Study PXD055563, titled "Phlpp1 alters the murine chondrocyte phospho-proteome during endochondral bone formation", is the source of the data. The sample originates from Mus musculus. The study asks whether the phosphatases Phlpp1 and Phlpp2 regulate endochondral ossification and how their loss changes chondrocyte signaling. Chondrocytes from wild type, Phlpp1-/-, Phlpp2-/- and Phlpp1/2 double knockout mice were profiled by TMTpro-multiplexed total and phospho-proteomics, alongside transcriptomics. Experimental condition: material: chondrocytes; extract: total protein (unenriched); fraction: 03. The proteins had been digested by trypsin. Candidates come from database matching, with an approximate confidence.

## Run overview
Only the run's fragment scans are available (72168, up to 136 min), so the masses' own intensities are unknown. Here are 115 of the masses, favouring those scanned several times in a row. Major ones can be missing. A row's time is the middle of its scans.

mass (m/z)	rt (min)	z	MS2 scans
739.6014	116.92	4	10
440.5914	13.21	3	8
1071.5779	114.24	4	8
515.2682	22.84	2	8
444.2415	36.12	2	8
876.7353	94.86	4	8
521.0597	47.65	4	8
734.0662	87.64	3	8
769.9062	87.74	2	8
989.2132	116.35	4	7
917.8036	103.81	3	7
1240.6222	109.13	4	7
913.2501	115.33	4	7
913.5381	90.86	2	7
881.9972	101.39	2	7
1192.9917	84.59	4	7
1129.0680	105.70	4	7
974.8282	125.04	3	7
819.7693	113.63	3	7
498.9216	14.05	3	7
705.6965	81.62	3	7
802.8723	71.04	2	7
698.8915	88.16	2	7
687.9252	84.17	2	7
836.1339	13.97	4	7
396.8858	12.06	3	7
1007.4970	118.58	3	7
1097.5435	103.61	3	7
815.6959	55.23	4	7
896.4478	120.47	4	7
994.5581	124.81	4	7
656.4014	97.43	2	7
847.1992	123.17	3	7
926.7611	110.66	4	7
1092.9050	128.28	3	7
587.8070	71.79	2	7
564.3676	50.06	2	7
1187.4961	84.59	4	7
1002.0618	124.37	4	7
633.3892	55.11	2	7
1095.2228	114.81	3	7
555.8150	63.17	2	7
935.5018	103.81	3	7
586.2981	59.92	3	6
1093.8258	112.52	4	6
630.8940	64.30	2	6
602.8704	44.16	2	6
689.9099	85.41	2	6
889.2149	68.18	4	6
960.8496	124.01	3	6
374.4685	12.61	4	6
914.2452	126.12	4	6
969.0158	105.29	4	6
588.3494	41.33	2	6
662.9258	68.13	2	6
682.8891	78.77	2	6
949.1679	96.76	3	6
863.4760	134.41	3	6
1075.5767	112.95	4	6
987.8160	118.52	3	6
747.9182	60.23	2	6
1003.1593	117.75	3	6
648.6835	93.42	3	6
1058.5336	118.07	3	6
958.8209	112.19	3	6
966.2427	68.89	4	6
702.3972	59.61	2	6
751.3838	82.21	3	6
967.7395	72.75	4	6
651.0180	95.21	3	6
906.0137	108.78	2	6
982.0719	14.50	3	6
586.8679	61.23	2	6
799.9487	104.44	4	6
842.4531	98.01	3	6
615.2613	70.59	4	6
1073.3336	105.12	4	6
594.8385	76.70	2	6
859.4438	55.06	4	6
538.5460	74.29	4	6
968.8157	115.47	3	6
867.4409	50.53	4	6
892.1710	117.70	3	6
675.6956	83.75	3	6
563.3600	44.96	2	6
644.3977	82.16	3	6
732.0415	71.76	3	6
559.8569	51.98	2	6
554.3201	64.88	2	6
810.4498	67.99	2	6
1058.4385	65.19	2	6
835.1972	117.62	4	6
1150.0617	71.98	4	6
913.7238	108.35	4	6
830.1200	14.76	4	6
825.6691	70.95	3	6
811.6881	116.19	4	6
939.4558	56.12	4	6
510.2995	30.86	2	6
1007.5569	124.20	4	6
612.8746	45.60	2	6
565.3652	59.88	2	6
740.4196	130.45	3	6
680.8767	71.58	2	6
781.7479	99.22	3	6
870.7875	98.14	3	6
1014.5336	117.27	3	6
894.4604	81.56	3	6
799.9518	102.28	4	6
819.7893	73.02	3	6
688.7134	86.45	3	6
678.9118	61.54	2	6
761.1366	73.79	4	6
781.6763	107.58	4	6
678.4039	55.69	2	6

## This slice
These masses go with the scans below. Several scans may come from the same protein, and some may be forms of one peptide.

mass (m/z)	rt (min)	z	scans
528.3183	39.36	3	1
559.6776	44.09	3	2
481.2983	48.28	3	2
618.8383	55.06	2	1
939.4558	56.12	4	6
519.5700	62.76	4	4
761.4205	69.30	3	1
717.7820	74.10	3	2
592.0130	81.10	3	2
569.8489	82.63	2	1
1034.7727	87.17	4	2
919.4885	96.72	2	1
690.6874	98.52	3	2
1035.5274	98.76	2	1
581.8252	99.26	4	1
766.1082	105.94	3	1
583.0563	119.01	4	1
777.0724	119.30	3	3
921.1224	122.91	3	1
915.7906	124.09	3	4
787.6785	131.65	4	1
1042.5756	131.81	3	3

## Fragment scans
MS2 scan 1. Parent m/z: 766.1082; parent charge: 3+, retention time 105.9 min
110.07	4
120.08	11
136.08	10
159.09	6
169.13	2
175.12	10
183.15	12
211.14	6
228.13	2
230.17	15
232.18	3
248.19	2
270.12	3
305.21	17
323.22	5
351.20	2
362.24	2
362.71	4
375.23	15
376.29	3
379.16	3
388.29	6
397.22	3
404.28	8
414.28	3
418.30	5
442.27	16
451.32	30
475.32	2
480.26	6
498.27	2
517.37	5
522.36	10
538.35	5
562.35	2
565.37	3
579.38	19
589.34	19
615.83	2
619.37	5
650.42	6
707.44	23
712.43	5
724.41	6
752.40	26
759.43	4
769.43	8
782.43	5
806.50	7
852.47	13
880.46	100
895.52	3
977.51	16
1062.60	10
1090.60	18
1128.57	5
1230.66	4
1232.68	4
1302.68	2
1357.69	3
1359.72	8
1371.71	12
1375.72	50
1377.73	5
Candidate sequences:
- (+304.21)-HFYQPIWTLVGAGAK(+304.21) [99%]
Labelled peaks:
immonium H: 110.07
immonium F: 120.08
immonium Y: 136.08
immonium W: 159.09
PI-CO internal: 183.15
PI internal: 211.14
VGA internal: 228.13
intact tag: 305.21
PIW internal: 397.22
a1: 414.28
b1: 442.27
y1: 451.32
b5-H2O 2+: 480.26
PIWT internal: 498.27
y2: 522.36
y3-NH3: 562.35
y3: 579.38
b2: 589.34
y4: 650.42
y5: 707.44
a3: 724.41
b3: 752.40
y6: 806.50
a4: 852.47
b4: 880.46
b5: 977.51
a6: 1062.60
b6: 1090.60
b8-H2O: 1359.72
b8: 1377.73
Likely also present: (+304.21)-VTNYIFDSLR, 2+, precursor 766.43. Ions: y1 175.12, y3 375.23, b3 619.37, b4 782.43, b5 895.52, y9 1128.57

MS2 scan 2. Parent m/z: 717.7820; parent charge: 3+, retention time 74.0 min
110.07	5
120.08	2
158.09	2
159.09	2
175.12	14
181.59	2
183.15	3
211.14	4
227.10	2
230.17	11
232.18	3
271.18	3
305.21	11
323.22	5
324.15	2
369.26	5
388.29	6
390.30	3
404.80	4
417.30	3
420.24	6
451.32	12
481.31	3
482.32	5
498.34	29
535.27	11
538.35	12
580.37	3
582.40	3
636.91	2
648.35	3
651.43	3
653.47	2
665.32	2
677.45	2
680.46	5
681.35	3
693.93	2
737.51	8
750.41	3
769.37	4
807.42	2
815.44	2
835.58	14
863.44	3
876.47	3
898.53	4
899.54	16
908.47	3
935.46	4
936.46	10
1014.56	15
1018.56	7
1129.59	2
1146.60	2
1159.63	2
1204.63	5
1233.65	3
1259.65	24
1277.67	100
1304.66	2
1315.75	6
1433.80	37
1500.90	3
Candidate sequences:
- (+304.21)-K(+304.21)VPPELNNISK(+304.21) [90%]
Labelled peaks:
intact tag: 305.21
b1 2+: 369.26
y1: 451.32
y2: 538.35
b5 2+: 580.37
b6 2+: 636.91
y3: 651.43
b7 2+: 693.93
b1: 737.51
y9: 1315.75
b8: 1500.90
Likely also present: (+304.21)-DDITGEPLIR, 2+, precursor 716.90. Ions: y1 175.12, y4 498.34, b2 535.27, b3 648.35, y8 898.53, b6 935.46

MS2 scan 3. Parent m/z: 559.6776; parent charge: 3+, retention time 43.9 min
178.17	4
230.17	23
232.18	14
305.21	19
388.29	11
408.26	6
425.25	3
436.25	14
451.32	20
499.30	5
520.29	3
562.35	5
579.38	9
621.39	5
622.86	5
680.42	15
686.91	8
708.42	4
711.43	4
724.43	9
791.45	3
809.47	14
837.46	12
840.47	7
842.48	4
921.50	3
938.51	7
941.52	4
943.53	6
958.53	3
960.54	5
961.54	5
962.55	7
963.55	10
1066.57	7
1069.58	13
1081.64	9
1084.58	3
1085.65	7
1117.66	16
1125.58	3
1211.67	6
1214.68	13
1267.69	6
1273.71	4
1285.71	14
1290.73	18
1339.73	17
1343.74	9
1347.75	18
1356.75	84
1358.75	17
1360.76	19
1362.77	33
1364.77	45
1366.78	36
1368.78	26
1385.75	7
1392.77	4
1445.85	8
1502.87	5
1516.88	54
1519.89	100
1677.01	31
Candidate sequences:
- (+304.21)-EK(+304.21)MTAGK(+304.21) [90%]
Labelled peaks:
intact tag: 305.21
y1: 451.32
b3 2+: 499.30
y3-NH3: 562.35
y3: 579.38
y4: 680.42
b4-NH3: 1081.64
prec: 1677.01

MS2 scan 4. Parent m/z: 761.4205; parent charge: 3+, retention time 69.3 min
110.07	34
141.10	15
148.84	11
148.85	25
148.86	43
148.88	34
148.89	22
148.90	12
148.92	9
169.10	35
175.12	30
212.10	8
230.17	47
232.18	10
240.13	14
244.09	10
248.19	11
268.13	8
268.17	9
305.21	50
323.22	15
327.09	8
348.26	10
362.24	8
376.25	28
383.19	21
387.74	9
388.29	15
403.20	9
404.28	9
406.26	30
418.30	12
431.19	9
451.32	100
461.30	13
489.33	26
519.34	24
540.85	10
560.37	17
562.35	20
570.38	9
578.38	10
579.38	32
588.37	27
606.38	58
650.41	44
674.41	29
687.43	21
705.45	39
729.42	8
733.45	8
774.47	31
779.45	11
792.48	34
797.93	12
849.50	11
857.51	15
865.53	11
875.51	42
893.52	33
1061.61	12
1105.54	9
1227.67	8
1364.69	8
Candidate sequences:
- (+304.21)-TLSVSTPAVDNNEAQK(+304.21) [99%]
Labelled peaks:
PA-CO internal: 141.10
PA internal: 169.10
NE internal: 244.09
PAV internal: 268.17
intact tag: 305.21
PAVD internal: 383.19
b1: 406.26
y1: 451.32
b2: 519.34
y2-NH3: 562.35
a3: 578.38
y2: 579.38
b3-H2O: 588.37
b3: 606.38
y3: 650.41
b4-H2O: 687.43
b4: 705.45
b5-H2O: 774.47
y4: 779.45
b5: 792.48
a6: 865.53
b6-H2O: 875.51
b6: 893.52
b8: 1061.61
y7-NH3: 1105.54

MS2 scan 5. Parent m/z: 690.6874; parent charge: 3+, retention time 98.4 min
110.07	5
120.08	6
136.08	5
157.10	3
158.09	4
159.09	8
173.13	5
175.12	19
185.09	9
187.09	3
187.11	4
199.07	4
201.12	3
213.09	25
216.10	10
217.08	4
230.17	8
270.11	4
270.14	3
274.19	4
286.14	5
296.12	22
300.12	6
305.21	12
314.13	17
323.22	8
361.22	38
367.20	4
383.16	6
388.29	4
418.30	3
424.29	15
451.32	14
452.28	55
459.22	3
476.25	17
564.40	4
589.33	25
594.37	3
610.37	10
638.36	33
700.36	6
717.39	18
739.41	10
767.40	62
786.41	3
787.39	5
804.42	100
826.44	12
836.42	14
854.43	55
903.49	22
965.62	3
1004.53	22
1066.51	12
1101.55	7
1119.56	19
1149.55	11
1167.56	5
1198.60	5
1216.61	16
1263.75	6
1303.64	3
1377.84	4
Candidate sequences:
- (+304.21)-FWESPDTVSQLDSVR [99%]
Labelled peaks:
immonium F: 120.08
SP-CO internal: 157.10
y1-NH3: 158.09
immonium W: 159.09
TV-CO internal: 173.13
y1: 175.12
SP internal: 185.09
VS internal: 187.11
ES-H2O internal: 199.07
TV internal: 201.12
PD internal: 213.09
SQ internal: 216.10
ES internal: 217.08
y2: 274.19
ESP-H2O internal: 296.12
SPD internal: 300.12
intact tag: 305.21
ESP internal: 314.13
y3: 361.22
a1: 424.29
b1: 452.28
y4-NH3: 459.22
y4: 476.25
y5: 589.33
a2: 610.37
b2: 638.36
y6-NH3: 700.36
y6: 717.39
a3: 739.41
b3: 767.40
y7-H2O: 786.41
y7-NH3: 787.39
y7: 804.42
a4: 826.44
b4-H2O: 836.42
b4: 854.43
y8: 903.49
y9: 1004.53
b6: 1066.51
y10-H2O: 1101.55
y10: 1119.56
b7-H2O: 1149.55
b7: 1167.56
y11-H2O: 1198.60
y11: 1216.61
y12: 1303.64

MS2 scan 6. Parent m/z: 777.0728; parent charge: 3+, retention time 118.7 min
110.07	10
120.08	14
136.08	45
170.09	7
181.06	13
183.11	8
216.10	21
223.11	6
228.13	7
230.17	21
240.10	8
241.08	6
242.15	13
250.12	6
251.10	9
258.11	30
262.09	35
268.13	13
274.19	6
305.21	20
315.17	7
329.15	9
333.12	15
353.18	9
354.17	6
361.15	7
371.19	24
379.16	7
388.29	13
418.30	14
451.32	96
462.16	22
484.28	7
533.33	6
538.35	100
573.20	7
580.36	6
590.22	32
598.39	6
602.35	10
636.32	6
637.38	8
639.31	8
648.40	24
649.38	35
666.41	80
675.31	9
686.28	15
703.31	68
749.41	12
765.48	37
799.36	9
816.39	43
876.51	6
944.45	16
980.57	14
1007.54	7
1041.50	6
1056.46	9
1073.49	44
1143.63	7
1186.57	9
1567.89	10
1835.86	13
Candidate sequences:
- NM(+15.99)AEQIIQEIYSQVQSK(+304.21) [99%]
Labelled peaks:
immonium Y: 136.08
SQ internal: 216.10
YS-CO internal: 223.11
QV internal: 228.13
EQ-H2O internal: 240.10
QI internal: 242.15
YS internal: 251.10
EQ internal: 258.11
b2: 262.09
intact tag: 305.21
SQV internal: 315.17
AEQ internal: 329.15
b3: 333.12
EQI-H2O internal: 353.18
YSQ-H2O internal: 361.15
EQI internal: 371.19
YSQ internal: 379.16
y1: 451.32
b4: 462.16
EQII internal: 484.28
y2: 538.35
b5-NH3: 573.20
b5: 590.22
b6-CH4SO: 639.31
y3-H2O: 648.40
y3-NH3: 649.38
y3: 666.41
a6: 675.31
b6-NH3: 686.28
b6: 703.31
y4: 765.48
b7-NH3: 799.36
b7: 816.39
y5-NH3: 876.51
b8: 944.45
y6: 980.57
b9-NH3: 1056.46
b9: 1073.49
y7: 1143.63
b10: 1186.57

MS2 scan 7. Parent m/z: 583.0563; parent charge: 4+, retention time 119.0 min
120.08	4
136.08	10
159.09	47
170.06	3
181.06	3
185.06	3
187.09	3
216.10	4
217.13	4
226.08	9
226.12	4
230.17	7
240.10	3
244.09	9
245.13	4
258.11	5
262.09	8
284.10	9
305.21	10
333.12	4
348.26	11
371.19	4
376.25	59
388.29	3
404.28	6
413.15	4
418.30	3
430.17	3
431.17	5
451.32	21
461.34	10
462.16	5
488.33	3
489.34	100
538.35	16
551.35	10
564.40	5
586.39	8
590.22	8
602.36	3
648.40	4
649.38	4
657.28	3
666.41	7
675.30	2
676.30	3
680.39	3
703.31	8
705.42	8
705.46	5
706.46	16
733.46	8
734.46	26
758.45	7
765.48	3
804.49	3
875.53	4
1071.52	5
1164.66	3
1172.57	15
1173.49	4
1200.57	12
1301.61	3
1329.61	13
Same neutral mass as scan 6, in a different charge state and at about the same time. The peaks in common include scan 6's b3, b4, b5, b6, y1, y2, y3 and y4.
Candidate sequences:
- NM(+15.99)AEQIIQEIYSQVQSK(+304.21) [99%]
Labelled peaks:
immonium Y: 136.08
b2: 262.09
intact tag: 305.21
b3: 333.12
y1: 451.32
b4: 462.16
y2: 538.35
b5: 590.22
y3-H2O: 648.40
y3-NH3: 649.38
y3: 666.41
b6: 703.31
y4: 765.48
y5-H2O: 875.53

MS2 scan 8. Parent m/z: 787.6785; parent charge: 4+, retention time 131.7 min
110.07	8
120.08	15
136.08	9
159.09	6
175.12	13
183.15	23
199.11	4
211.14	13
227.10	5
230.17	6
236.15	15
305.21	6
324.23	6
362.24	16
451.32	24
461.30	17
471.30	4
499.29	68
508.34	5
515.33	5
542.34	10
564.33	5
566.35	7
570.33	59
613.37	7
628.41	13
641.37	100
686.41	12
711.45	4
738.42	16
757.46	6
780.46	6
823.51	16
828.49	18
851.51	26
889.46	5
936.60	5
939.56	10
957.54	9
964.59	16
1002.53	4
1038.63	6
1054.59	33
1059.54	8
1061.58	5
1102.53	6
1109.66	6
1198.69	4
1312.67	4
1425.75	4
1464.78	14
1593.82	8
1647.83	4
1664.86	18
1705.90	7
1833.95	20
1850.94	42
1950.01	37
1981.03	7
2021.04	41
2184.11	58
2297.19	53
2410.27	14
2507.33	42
Candidate sequences:
- (+304.21)-GHAAPILYAVWAEAGFLPEAELLNLR with a sodium ion in place of a proton (+21.982 Da); the site is not settled [90%]
Labelled peaks:
immonium H: 110.07
immonium F: 120.08
immonium Y: 136.08
immonium W: 159.09
y1: 175.12
PI-CO internal: 183.15
PE-CO internal: 199.11
PI internal: 211.14
PE internal: 227.10
intact tag: 305.21
PIL internal: 324.23
b1: 362.24
a2: 471.30
b2: 499.29
y4: 515.33
a3: 542.34
b8 2+: 564.33
b3: 570.33
a4: 613.37
y5: 628.41
b4: 641.37
b5: 738.42
y6: 757.46
a6: 823.51
y7: 828.49
b6: 851.51
a7: 936.60
y8: 957.54
b7: 964.59
y9: 1054.59
b9: 1198.69
y14: 1593.82
y15-NH3: 1647.83
y15: 1664.86
b13: 1705.90
b15: 1833.95
y16: 1850.94
y17: 1950.01
b16: 1981.03
y18: 2021.04
y19: 2184.11
y20: 2297.19
y21: 2410.27
y22: 2507.33

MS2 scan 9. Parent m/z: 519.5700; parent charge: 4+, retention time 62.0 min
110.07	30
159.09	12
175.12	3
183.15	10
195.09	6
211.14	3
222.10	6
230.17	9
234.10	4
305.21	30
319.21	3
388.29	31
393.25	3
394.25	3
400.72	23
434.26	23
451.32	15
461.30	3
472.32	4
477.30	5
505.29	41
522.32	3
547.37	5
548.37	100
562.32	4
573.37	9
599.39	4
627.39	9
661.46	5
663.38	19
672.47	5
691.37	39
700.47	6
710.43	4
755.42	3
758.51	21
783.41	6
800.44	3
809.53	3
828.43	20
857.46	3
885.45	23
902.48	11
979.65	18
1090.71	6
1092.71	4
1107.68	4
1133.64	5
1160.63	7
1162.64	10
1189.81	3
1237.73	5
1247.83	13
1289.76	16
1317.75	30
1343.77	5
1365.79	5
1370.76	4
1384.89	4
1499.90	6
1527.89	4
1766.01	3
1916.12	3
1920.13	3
Candidate sequences:
- (+304.21)-EAWHGK(+304.21)PLPK(+304.21) [99%]
Labelled peaks:
immonium H: 110.07
immonium W: 159.09
PL-CO internal: 183.15
HG internal: 195.09
PL internal: 211.14
intact tag: 305.21
b1: 434.26
y1: 451.32
a2: 477.30
b2: 505.29
y2: 548.37
HGK(+304.21) internal: 627.39
y3: 661.46
a3: 663.38
b3: 691.37
GK(+304.21)PL internal: 700.47
y4: 758.51
a4: 800.44
b4: 828.43
a5: 857.46
b5: 885.45
y6: 1247.83
a6: 1289.76
b6: 1317.75
y7: 1384.89
a8: 1499.90
b8: 1527.89
Likely also present: (+304.21)-K(+304.21)LEEEQHTLLAR, 4+, precursor 519.56. Ions: y1 175.12, y4 472.32, y5 573.37, y6 710.43, b5 1237.73, b6 1365.79

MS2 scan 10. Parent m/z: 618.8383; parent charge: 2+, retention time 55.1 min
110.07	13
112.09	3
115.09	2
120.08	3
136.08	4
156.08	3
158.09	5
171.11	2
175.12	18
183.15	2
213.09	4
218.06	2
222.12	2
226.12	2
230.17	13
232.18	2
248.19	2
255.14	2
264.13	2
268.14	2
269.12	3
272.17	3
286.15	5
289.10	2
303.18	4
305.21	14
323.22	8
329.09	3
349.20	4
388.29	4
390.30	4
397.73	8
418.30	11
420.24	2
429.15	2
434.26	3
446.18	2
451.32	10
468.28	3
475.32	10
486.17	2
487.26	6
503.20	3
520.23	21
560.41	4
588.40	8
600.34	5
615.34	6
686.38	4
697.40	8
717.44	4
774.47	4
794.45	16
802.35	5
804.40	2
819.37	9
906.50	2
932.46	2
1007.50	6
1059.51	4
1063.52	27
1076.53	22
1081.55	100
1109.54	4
Candidate sequences:
- (+304.21)-LGLEGC(+57.02)QR [99%]
Labelled peaks:
immonium R-NH3: 112.09
y1-NH3: 158.09
y1: 175.12
y2-NH3: 286.15
y2: 303.18
intact tag: 305.21
a1: 390.30
b1: 418.30
y3-NH3: 446.18
b2: 475.32
y4-NH3: 503.20
y4: 520.23
a3: 560.41
b3: 588.40
b4: 717.44
b5: 774.47
y7-NH3: 802.35
y7: 819.37

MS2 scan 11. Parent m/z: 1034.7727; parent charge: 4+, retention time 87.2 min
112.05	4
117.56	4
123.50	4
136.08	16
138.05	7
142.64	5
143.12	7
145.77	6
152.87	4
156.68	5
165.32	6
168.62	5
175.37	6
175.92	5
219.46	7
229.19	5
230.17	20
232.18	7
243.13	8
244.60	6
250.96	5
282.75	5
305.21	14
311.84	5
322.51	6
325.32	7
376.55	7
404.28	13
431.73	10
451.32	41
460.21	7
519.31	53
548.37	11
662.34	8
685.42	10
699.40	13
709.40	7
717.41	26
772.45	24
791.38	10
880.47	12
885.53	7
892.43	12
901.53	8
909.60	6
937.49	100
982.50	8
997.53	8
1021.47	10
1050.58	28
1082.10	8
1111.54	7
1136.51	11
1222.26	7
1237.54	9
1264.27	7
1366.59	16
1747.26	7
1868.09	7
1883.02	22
Candidate sequences:
- (+304.21)-VDPTYGLESSC(+57.02)IAGTGPDEPEK(+304.21)LEGSEEEK(+304.21) [90%]
Labelled peaks:
immonium Y: 136.08
LE internal: 243.13
intact tag: 305.21
b1: 404.28
y1: 451.32
b2: 519.31
b4-H2O: 699.40
y3: 709.40
b4: 717.41
b5: 880.47
PEK(+304.21)LE internal: 901.53
b6: 937.49
y6: 982.50
y12-H2O 2+: 997.53
b7: 1050.58
y7: 1111.54
y11: 1883.02

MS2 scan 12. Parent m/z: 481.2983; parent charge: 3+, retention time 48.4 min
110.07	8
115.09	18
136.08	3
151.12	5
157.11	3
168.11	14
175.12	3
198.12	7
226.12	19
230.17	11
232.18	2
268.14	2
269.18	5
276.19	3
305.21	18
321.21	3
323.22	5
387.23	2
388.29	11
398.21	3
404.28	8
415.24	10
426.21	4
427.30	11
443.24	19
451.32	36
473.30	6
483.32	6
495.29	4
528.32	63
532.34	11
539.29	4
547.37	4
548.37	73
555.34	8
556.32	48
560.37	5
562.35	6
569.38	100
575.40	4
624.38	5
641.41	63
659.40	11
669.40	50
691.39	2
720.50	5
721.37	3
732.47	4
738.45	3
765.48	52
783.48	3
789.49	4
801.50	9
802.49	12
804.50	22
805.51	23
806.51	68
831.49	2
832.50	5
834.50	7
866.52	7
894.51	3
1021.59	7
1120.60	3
Candidate sequences:
- RQSAILPQPK(+304.21) [99%]
Labelled peaks:
b2-NH3: 268.14
intact tag: 305.21
a4: 415.24
b4-NH3: 426.21
b4: 443.24
y1: 451.32
a5: 528.32
b5-NH3: 539.29
y2: 548.37
b5: 556.32
a6: 641.41
y3-NH3: 659.40
b6: 669.40
a8: 866.52
b8: 894.51

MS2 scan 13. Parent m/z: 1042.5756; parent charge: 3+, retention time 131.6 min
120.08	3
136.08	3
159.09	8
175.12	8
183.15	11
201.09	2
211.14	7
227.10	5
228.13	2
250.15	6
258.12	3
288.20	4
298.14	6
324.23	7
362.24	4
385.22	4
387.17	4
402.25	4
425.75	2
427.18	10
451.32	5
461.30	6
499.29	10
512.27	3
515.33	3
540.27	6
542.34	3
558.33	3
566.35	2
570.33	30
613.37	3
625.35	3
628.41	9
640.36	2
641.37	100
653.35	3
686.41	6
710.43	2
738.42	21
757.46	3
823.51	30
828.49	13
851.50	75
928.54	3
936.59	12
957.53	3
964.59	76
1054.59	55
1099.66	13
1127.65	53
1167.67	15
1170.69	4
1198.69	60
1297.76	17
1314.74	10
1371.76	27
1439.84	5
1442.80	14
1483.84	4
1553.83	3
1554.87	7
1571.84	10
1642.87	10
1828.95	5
Against scan 8, the neutral mass is about 21.98 Da lighter. The peaks in common include that scan's b9, y1, y4, y5, y6, y7, y8 and y9. Moved by the same mass: that scan's y14 to 1571.84, y15 to 1642.87, y16 to 1828.95.
Candidate sequences:
- (+304.21)-GHAAPILYAVWAEAGFLPEAELLNLR [99%]
Labelled peaks:
immonium F: 120.08
immonium Y: 136.08
immonium W: 159.09
y1: 175.12
PI-CO internal: 183.15
AE internal: 201.09
PI internal: 211.14
PE internal: 227.10
LN internal: 228.13
b2 2+: 250.15
WA internal: 258.12
y2: 288.20
PEA internal: 298.14
PIL internal: 324.23
b1: 362.24
y3-NH3: 385.22
WAE internal: 387.17
y3: 402.25
PEAE internal: 427.18
b2: 499.29
y4: 515.33
PEAEL internal: 540.27
a3: 542.34
PILYA internal: 558.33
b3: 570.33
a4: 613.37
y5: 628.41
b4: 641.37
PEAELL internal: 653.35
a5: 710.43
b5: 738.42
y6: 757.46
a6: 823.51
y7: 828.49
b6: 851.50
a7: 936.59
y8: 957.53
b7: 964.59
y9: 1054.59
a8: 1099.66
b8: 1127.65
y10: 1167.67
a9: 1170.69
b9: 1198.69
b10: 1297.76
y11: 1314.74
y12: 1371.76
y13: 1442.80
b11: 1483.84
y14-H2O: 1553.83
b12: 1554.87
y14: 1571.84
y15: 1642.87
y16: 1828.95

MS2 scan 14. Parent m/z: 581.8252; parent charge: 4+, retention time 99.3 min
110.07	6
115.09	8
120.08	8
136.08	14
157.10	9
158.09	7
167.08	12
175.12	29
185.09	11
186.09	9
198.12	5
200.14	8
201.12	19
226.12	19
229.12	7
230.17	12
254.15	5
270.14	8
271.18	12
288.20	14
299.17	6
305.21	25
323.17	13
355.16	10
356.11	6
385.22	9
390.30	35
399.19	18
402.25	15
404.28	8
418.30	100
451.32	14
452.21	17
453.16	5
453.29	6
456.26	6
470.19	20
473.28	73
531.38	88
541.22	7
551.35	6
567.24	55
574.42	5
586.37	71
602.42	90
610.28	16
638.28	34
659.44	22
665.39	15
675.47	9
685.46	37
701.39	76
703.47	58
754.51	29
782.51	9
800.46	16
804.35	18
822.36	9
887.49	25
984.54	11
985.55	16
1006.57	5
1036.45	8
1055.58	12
Candidate sequences:
- (+304.21)-ILATPPQEDAPSVDIANIR [99%]
Labelled peaks:
PS-CO internal: 157.10
y1-NH3: 158.09
PS-H2O internal: 167.08
y1: 175.12
PS internal: 185.09
AN internal: 186.09
PQ-CO internal: 198.12
DI-CO internal: 201.12
PQ internal: 226.12
DI internal: 229.12
ATP internal: 270.14
y2-NH3: 271.18
y2: 288.20
IAN internal: 299.17
intact tag: 305.21
PPQ internal: 323.17
PQE internal: 355.16
y3-NH3: 385.22
a1: 390.30
PSVD internal: 399.19
y3: 402.25
b1: 418.30
PPQE internal: 452.21
y4-NH3: 456.26
PQED internal: 470.19
y4: 473.28
b2: 531.38
PQEDA internal: 541.22
PPQED internal: 567.24
a3: 574.42
y5: 586.37
b3: 602.42
PPQEDA internal: 638.28
a4: 675.47
b4-H2O: 685.46
y6: 701.39
b4: 703.47
b5-H2O: 782.51
y7: 800.46
y8: 887.49
y9: 984.54
y10: 1055.58

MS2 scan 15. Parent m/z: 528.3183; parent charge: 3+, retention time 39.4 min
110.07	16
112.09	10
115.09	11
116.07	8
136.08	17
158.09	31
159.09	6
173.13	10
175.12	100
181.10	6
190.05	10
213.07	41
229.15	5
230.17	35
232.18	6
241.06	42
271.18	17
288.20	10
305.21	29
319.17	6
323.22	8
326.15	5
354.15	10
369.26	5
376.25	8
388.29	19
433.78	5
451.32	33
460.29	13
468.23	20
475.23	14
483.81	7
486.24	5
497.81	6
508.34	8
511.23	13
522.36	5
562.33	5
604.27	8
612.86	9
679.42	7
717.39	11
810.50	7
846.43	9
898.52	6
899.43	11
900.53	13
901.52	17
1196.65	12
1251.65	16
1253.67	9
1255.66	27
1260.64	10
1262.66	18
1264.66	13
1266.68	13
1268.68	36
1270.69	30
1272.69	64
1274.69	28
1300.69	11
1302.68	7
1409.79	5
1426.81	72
Candidate sequences:
- (+304.21)-K(+304.21)EQETALR [99%]
Labelled peaks:
immonium R-NH3: 112.09
y1-NH3: 158.09
y1: 175.12
y2-NH3: 271.18
y2: 288.20
intact tag: 305.21
b1 2+: 369.26
b2 2+: 433.78
y4: 460.29
b3 2+: 497.81
b4 2+: 562.33
b5 2+: 612.86
y6: 717.39
y7: 846.43

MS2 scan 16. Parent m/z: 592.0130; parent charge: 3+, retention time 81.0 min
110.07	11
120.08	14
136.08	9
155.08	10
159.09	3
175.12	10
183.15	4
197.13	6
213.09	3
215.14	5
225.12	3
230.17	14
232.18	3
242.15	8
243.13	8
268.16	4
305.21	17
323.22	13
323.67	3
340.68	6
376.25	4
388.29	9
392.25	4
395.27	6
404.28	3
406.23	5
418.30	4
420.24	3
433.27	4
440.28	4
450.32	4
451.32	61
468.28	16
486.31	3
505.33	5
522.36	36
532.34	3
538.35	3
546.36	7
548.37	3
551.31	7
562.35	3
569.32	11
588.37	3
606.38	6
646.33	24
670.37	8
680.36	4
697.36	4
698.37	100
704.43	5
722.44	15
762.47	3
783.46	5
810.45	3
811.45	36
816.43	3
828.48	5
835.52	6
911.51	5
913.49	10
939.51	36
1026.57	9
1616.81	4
Candidate sequences:
- (+304.21)-YTELQLEAAK(+304.21) [99%]
Labelled peaks:
immonium Y: 136.08
EL-CO internal: 215.14
EL-H2O internal: 225.12
LQ internal: 242.15
EL internal: 243.13
intact tag: 305.21
a1: 440.28
y1: 451.32
b1: 468.28
y2-NH3: 505.33
y2: 522.36
b2-H2O: 551.31
b2: 569.32
a3: 670.37
b3-H2O: 680.36
b3: 698.37
y4-H2O: 704.43
y4: 722.44
a4: 783.46
b4: 811.45
y5: 835.52
a5: 911.51
b5: 939.51

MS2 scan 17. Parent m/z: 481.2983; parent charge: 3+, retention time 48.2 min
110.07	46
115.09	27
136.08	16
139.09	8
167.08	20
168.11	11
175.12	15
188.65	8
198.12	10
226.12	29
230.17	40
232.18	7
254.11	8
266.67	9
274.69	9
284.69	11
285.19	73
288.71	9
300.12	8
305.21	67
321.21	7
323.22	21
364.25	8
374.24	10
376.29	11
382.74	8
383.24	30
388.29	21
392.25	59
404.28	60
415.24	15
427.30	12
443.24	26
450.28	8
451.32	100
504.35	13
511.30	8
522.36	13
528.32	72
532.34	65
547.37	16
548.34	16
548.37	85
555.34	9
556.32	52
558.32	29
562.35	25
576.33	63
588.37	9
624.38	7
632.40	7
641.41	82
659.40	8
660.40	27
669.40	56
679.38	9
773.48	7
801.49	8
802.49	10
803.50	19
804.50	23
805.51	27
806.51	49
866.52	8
Same precursor as scan 12 and at about the same time. The peaks in common include that scan's b4, b5, b6, y1 and y2.
Candidate sequences:
- RQSAILPQPK(+304.21) [85%]
Labelled peaks:
y2 2+: 274.69
intact tag: 305.21
a4: 415.24
b4: 443.24
y1: 451.32
a5: 528.32
y2: 548.37
b5: 556.32
a6: 641.41
y3-NH3: 659.40
b6: 669.40
y4: 773.48

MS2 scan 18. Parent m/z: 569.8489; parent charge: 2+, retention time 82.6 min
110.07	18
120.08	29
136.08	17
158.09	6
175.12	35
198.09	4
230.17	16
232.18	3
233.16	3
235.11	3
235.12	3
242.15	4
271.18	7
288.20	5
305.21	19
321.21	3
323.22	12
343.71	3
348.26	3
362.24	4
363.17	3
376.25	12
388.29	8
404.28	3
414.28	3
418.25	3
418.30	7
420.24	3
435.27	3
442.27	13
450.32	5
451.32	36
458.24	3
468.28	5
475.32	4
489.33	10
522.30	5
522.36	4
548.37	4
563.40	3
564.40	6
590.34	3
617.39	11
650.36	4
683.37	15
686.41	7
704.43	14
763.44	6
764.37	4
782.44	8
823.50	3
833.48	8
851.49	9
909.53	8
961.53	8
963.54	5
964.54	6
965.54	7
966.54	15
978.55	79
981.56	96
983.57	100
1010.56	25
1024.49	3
Candidate sequences:
- (+304.21)-ALQSFIR [99%]
Labelled peaks:
immonium F: 120.08
y1-NH3: 158.09
y1: 175.12
y2-NH3: 271.18
y2: 288.20
intact tag: 305.21
a1: 348.26
QSF internal: 363.17
b1: 376.25
y3-NH3: 418.25
y3: 435.27
b2: 489.33
y4: 522.30
b3: 617.39
y5: 650.36
b4-H2O: 686.41
b4: 704.43
y6: 763.44
a5: 823.50
b5-H2O: 833.48
b5: 851.49

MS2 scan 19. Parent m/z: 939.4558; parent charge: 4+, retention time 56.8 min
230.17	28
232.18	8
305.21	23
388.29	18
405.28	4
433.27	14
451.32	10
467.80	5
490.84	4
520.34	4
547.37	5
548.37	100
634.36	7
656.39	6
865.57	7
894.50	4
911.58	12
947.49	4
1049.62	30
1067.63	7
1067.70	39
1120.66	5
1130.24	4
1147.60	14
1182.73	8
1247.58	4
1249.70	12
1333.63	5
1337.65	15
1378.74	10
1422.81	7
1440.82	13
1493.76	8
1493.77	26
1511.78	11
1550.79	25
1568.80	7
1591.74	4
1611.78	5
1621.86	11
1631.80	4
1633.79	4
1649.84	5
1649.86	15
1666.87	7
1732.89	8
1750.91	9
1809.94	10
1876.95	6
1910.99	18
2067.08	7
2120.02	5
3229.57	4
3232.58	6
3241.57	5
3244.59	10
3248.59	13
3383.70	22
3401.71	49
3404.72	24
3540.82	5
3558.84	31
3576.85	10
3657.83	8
Candidate sequences: none found

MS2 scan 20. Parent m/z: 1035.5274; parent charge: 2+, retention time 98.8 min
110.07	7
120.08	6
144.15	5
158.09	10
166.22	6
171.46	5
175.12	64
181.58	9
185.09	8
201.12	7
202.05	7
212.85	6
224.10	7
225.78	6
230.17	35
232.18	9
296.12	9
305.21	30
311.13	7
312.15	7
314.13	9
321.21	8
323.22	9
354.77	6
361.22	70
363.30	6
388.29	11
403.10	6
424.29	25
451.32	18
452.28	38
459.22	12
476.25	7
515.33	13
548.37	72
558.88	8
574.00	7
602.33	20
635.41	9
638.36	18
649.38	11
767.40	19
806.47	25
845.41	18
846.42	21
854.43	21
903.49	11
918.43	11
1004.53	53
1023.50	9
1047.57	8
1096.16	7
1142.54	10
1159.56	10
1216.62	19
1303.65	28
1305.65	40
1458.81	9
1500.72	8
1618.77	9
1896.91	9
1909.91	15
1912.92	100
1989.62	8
The same neutral mass as scan 5, in a different charge state and at about the same time. Recurring here: that scan's b4, y1, y3, y4, y8, y9, y11 and y12.
Candidate sequences:
- (+304.21)-FWESPDTVSQLDSVR [99%]
Labelled peaks:
immonium F: 120.08
y1-NH3: 158.09
y1: 175.12
ESP-H2O internal: 296.12
intact tag: 305.21
ESP internal: 314.13
y3: 361.22
a1: 424.29
b1: 452.28
y4-NH3: 459.22
y4: 476.25
b2: 638.36
b3: 767.40
b4: 854.43
y8: 903.49
y9: 1004.53
y11: 1216.62
y12: 1303.65
y14: 1618.77

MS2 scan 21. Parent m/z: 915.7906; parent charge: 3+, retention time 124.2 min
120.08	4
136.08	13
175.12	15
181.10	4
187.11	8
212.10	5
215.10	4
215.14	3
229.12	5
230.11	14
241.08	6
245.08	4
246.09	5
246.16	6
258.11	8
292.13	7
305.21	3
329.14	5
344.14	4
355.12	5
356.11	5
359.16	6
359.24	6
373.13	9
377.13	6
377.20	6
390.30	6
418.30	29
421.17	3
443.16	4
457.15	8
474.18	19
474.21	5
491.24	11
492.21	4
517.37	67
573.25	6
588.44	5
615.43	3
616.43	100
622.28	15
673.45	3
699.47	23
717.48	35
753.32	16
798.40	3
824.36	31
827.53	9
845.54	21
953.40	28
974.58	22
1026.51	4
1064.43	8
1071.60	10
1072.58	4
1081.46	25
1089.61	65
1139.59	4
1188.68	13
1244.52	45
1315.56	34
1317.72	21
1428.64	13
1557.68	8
Candidate sequences:
- (+304.21)-LVVTQEDVELAYQEAMMNMAR [99%]
Labelled peaks:
immonium Y: 136.08
y1: 175.12
DV-CO internal: 187.11
TQ-H2O internal: 212.10
DV internal: 215.10
VE internal: 229.12
TQ internal: 230.11
ED internal: 245.08
MN internal: 246.09
y2: 246.16
QE internal: 258.11
YQ internal: 292.13
intact tag: 305.21
QEA internal: 329.14
EDV internal: 344.14
QED-H2O internal: 355.12
QED internal: 373.13
MMN internal: 377.13
y3: 377.20
a1: 390.30
b1: 418.30
YQE internal: 421.17
TQED internal: 474.18
y4-NH3: 474.21
y4: 491.24
AYQE internal: 492.21
b2: 517.37
a3: 588.44
b3: 616.43
y5: 622.28
b4-H2O: 699.47
b4: 717.48
y6: 753.32
y7: 824.36
b5-H2O: 827.53
b5: 845.54
y8: 953.40
b6: 974.58
y9-NH3: 1064.43
b7-H2O: 1071.60
b7-NH3: 1072.58
y9: 1081.46
b7: 1089.61
b8: 1188.68
y10: 1244.52
y11: 1315.56
b9: 1317.72
y12: 1428.64
y13: 1557.68

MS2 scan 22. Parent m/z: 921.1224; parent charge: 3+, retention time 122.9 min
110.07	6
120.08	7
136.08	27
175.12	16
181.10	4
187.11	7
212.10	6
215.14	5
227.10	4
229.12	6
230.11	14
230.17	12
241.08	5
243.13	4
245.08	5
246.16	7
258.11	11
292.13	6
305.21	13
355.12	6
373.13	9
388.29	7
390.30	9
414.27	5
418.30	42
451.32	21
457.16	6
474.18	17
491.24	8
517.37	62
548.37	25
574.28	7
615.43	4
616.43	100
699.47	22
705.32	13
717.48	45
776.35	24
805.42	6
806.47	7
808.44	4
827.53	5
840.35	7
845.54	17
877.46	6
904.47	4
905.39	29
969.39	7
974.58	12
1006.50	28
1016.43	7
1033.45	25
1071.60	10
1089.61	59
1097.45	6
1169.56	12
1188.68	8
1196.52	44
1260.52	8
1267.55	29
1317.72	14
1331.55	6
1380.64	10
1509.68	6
Against scan 21, this peptide measures about 16.00 Da heavier. Shared peaks include scan 21's b5, b6, b7, b8, b9, y1, y2 and y4. Moved by the same mass: that scan's y7 to 840.35, y8 to 969.39, y9 to 1097.45, y10 to 1260.52, y11 to 1331.55.
Candidate sequences:
- (+304.21)-LVVTQEDVELAYQEAMM(+15.99)NMAR [55%]
- (+304.21)-LVVTQEDVELAYQEAM(+15.99)MNMAR [40%]
Labelled peaks, taking the likeliest candidate:
immonium Y: 136.08
y1: 175.12
TQ-H2O internal: 212.10
EL-CO internal: 215.14
VE internal: 229.12
TQ internal: 230.11
EL internal: 243.13
ED internal: 245.08
y2: 246.16
QE internal: 258.11
YQ internal: 292.13
intact tag: 305.21
QED-H2O internal: 355.12
QED internal: 373.13
a1: 390.30
b1: 418.30
TQED internal: 474.18
y4: 491.24
b2: 517.37
y5-CH4SO: 574.28
b3: 616.43
b4-H2O: 699.47
y6-CH4SO: 705.32
b4: 717.48
y7-CH4SO: 776.35
b5-H2O: 827.53
y7: 840.35
b5: 845.54
y8-CH4SO: 905.39
y8: 969.39
b6: 974.58
y9-CH4SO: 1033.45
b7-H2O: 1071.60
b7: 1089.61
y9: 1097.45
b8: 1188.68
y10-CH4SO: 1196.52
y10: 1260.52
y11-CH4SO: 1267.55
b9: 1317.72
y11: 1331.55
y12-CH4SO: 1380.64
y13-CH4SO: 1509.68

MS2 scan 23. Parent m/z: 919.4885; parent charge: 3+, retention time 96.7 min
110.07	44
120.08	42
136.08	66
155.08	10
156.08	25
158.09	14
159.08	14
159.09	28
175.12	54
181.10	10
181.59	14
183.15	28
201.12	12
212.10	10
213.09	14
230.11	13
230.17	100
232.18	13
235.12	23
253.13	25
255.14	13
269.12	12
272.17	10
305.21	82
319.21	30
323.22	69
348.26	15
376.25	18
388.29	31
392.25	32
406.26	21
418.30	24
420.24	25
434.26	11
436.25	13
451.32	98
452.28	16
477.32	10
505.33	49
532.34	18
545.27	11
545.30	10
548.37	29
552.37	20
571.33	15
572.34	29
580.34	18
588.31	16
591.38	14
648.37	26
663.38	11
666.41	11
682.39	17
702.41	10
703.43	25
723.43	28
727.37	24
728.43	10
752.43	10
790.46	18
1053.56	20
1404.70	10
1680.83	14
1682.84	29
Candidate sequences: no confident match

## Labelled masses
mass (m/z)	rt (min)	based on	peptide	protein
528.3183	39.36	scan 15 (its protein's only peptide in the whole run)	(+304.21)-K(+304.21)EQETALR	Ints11 (rests on one peptide)
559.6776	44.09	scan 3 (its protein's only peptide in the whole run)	(+304.21)-EK(+304.21)MTAGK(+304.21)	cDNA sequence BC034090 (A0A087WP46) (rests on one peptide)
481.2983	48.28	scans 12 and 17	RQSAILPQPK(+304.21)	Set
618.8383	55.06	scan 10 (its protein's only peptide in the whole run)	(+304.21)-LGLEGC(+57.02)QR	Exosc6 (rests on one peptide)
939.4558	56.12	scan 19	not assigned	-
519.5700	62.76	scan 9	(+304.21)-EAWHGK(+304.21)PLPK(+304.21)	Tkt
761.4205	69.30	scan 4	(+304.21)-TLSVSTPAVDNNEAQK(+304.21)	Rbm26
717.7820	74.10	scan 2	(+304.21)-K(+304.21)VPPELNNISK(+304.21)	Rbm26
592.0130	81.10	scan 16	(+304.21)-YTELQLEAAK(+304.21)	Rbm26
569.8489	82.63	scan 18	(+304.21)-ALQSFIR	Ddx31
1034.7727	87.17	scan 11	(+304.21)-VDPTYGLESSC(+57.02)IAGTGPDEPEK(+304.21)LEGSEEEK(+304.21)	Smarcc1
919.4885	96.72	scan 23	not assigned	-
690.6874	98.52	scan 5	(+304.21)-FWESPDTVSQLDSVR	Smarcc1
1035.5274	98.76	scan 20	(+304.21)-FWESPDTVSQLDSVR	Smarcc1
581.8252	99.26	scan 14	(+304.21)-ILATPPQEDAPSVDIANIR	Tkt
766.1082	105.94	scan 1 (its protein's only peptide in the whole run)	(+304.21)-HFYQPIWTLVGAGAK(+304.21)	Sqor (rests on one peptide)
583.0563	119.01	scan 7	NM(+15.99)AEQIIQEIYSQVQSK(+304.21)	Tkt
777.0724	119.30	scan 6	NM(+15.99)AEQIIQEIYSQVQSK(+304.21)	Tkt
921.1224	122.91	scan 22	(+304.21)-LVVTQEDVELAYQEAMM(+15.99)NMAR (site uncertain)	Sephs1
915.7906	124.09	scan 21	(+304.21)-LVVTQEDVELAYQEAMMNMAR	Sephs1
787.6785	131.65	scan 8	(+304.21)-GHAAPILYAVWAEAGFLPEAELLNLR, carrying a sodium ion in place of a proton (+21.982 Da) at an undetermined site	Tkt
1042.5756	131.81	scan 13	(+304.21)-GHAAPILYAVWAEAGFLPEAELLNLR	Tkt

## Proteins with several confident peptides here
- Scans 2, 4 and 16: 3 peptides of RNA-binding protein 26 (Rbm26, Q6NZN0). These scans cover residues 543-553, 715-730 and 843-852 of its 1012 residues.
- Scans 5, 11 and 20: 2 peptides of SWI/SNF complex subunit SMARCC1 (Smarcc1, P97496). These scans cover residues 41-55 and 750-779 of its 1104 residues.
- Scans 6, 7, 8, 9, 13 and 14: 4 peptides of Transketolase (Tkt, P40142). These scans cover residues 76-101, 255-281 and 284-302 of its 623 residues.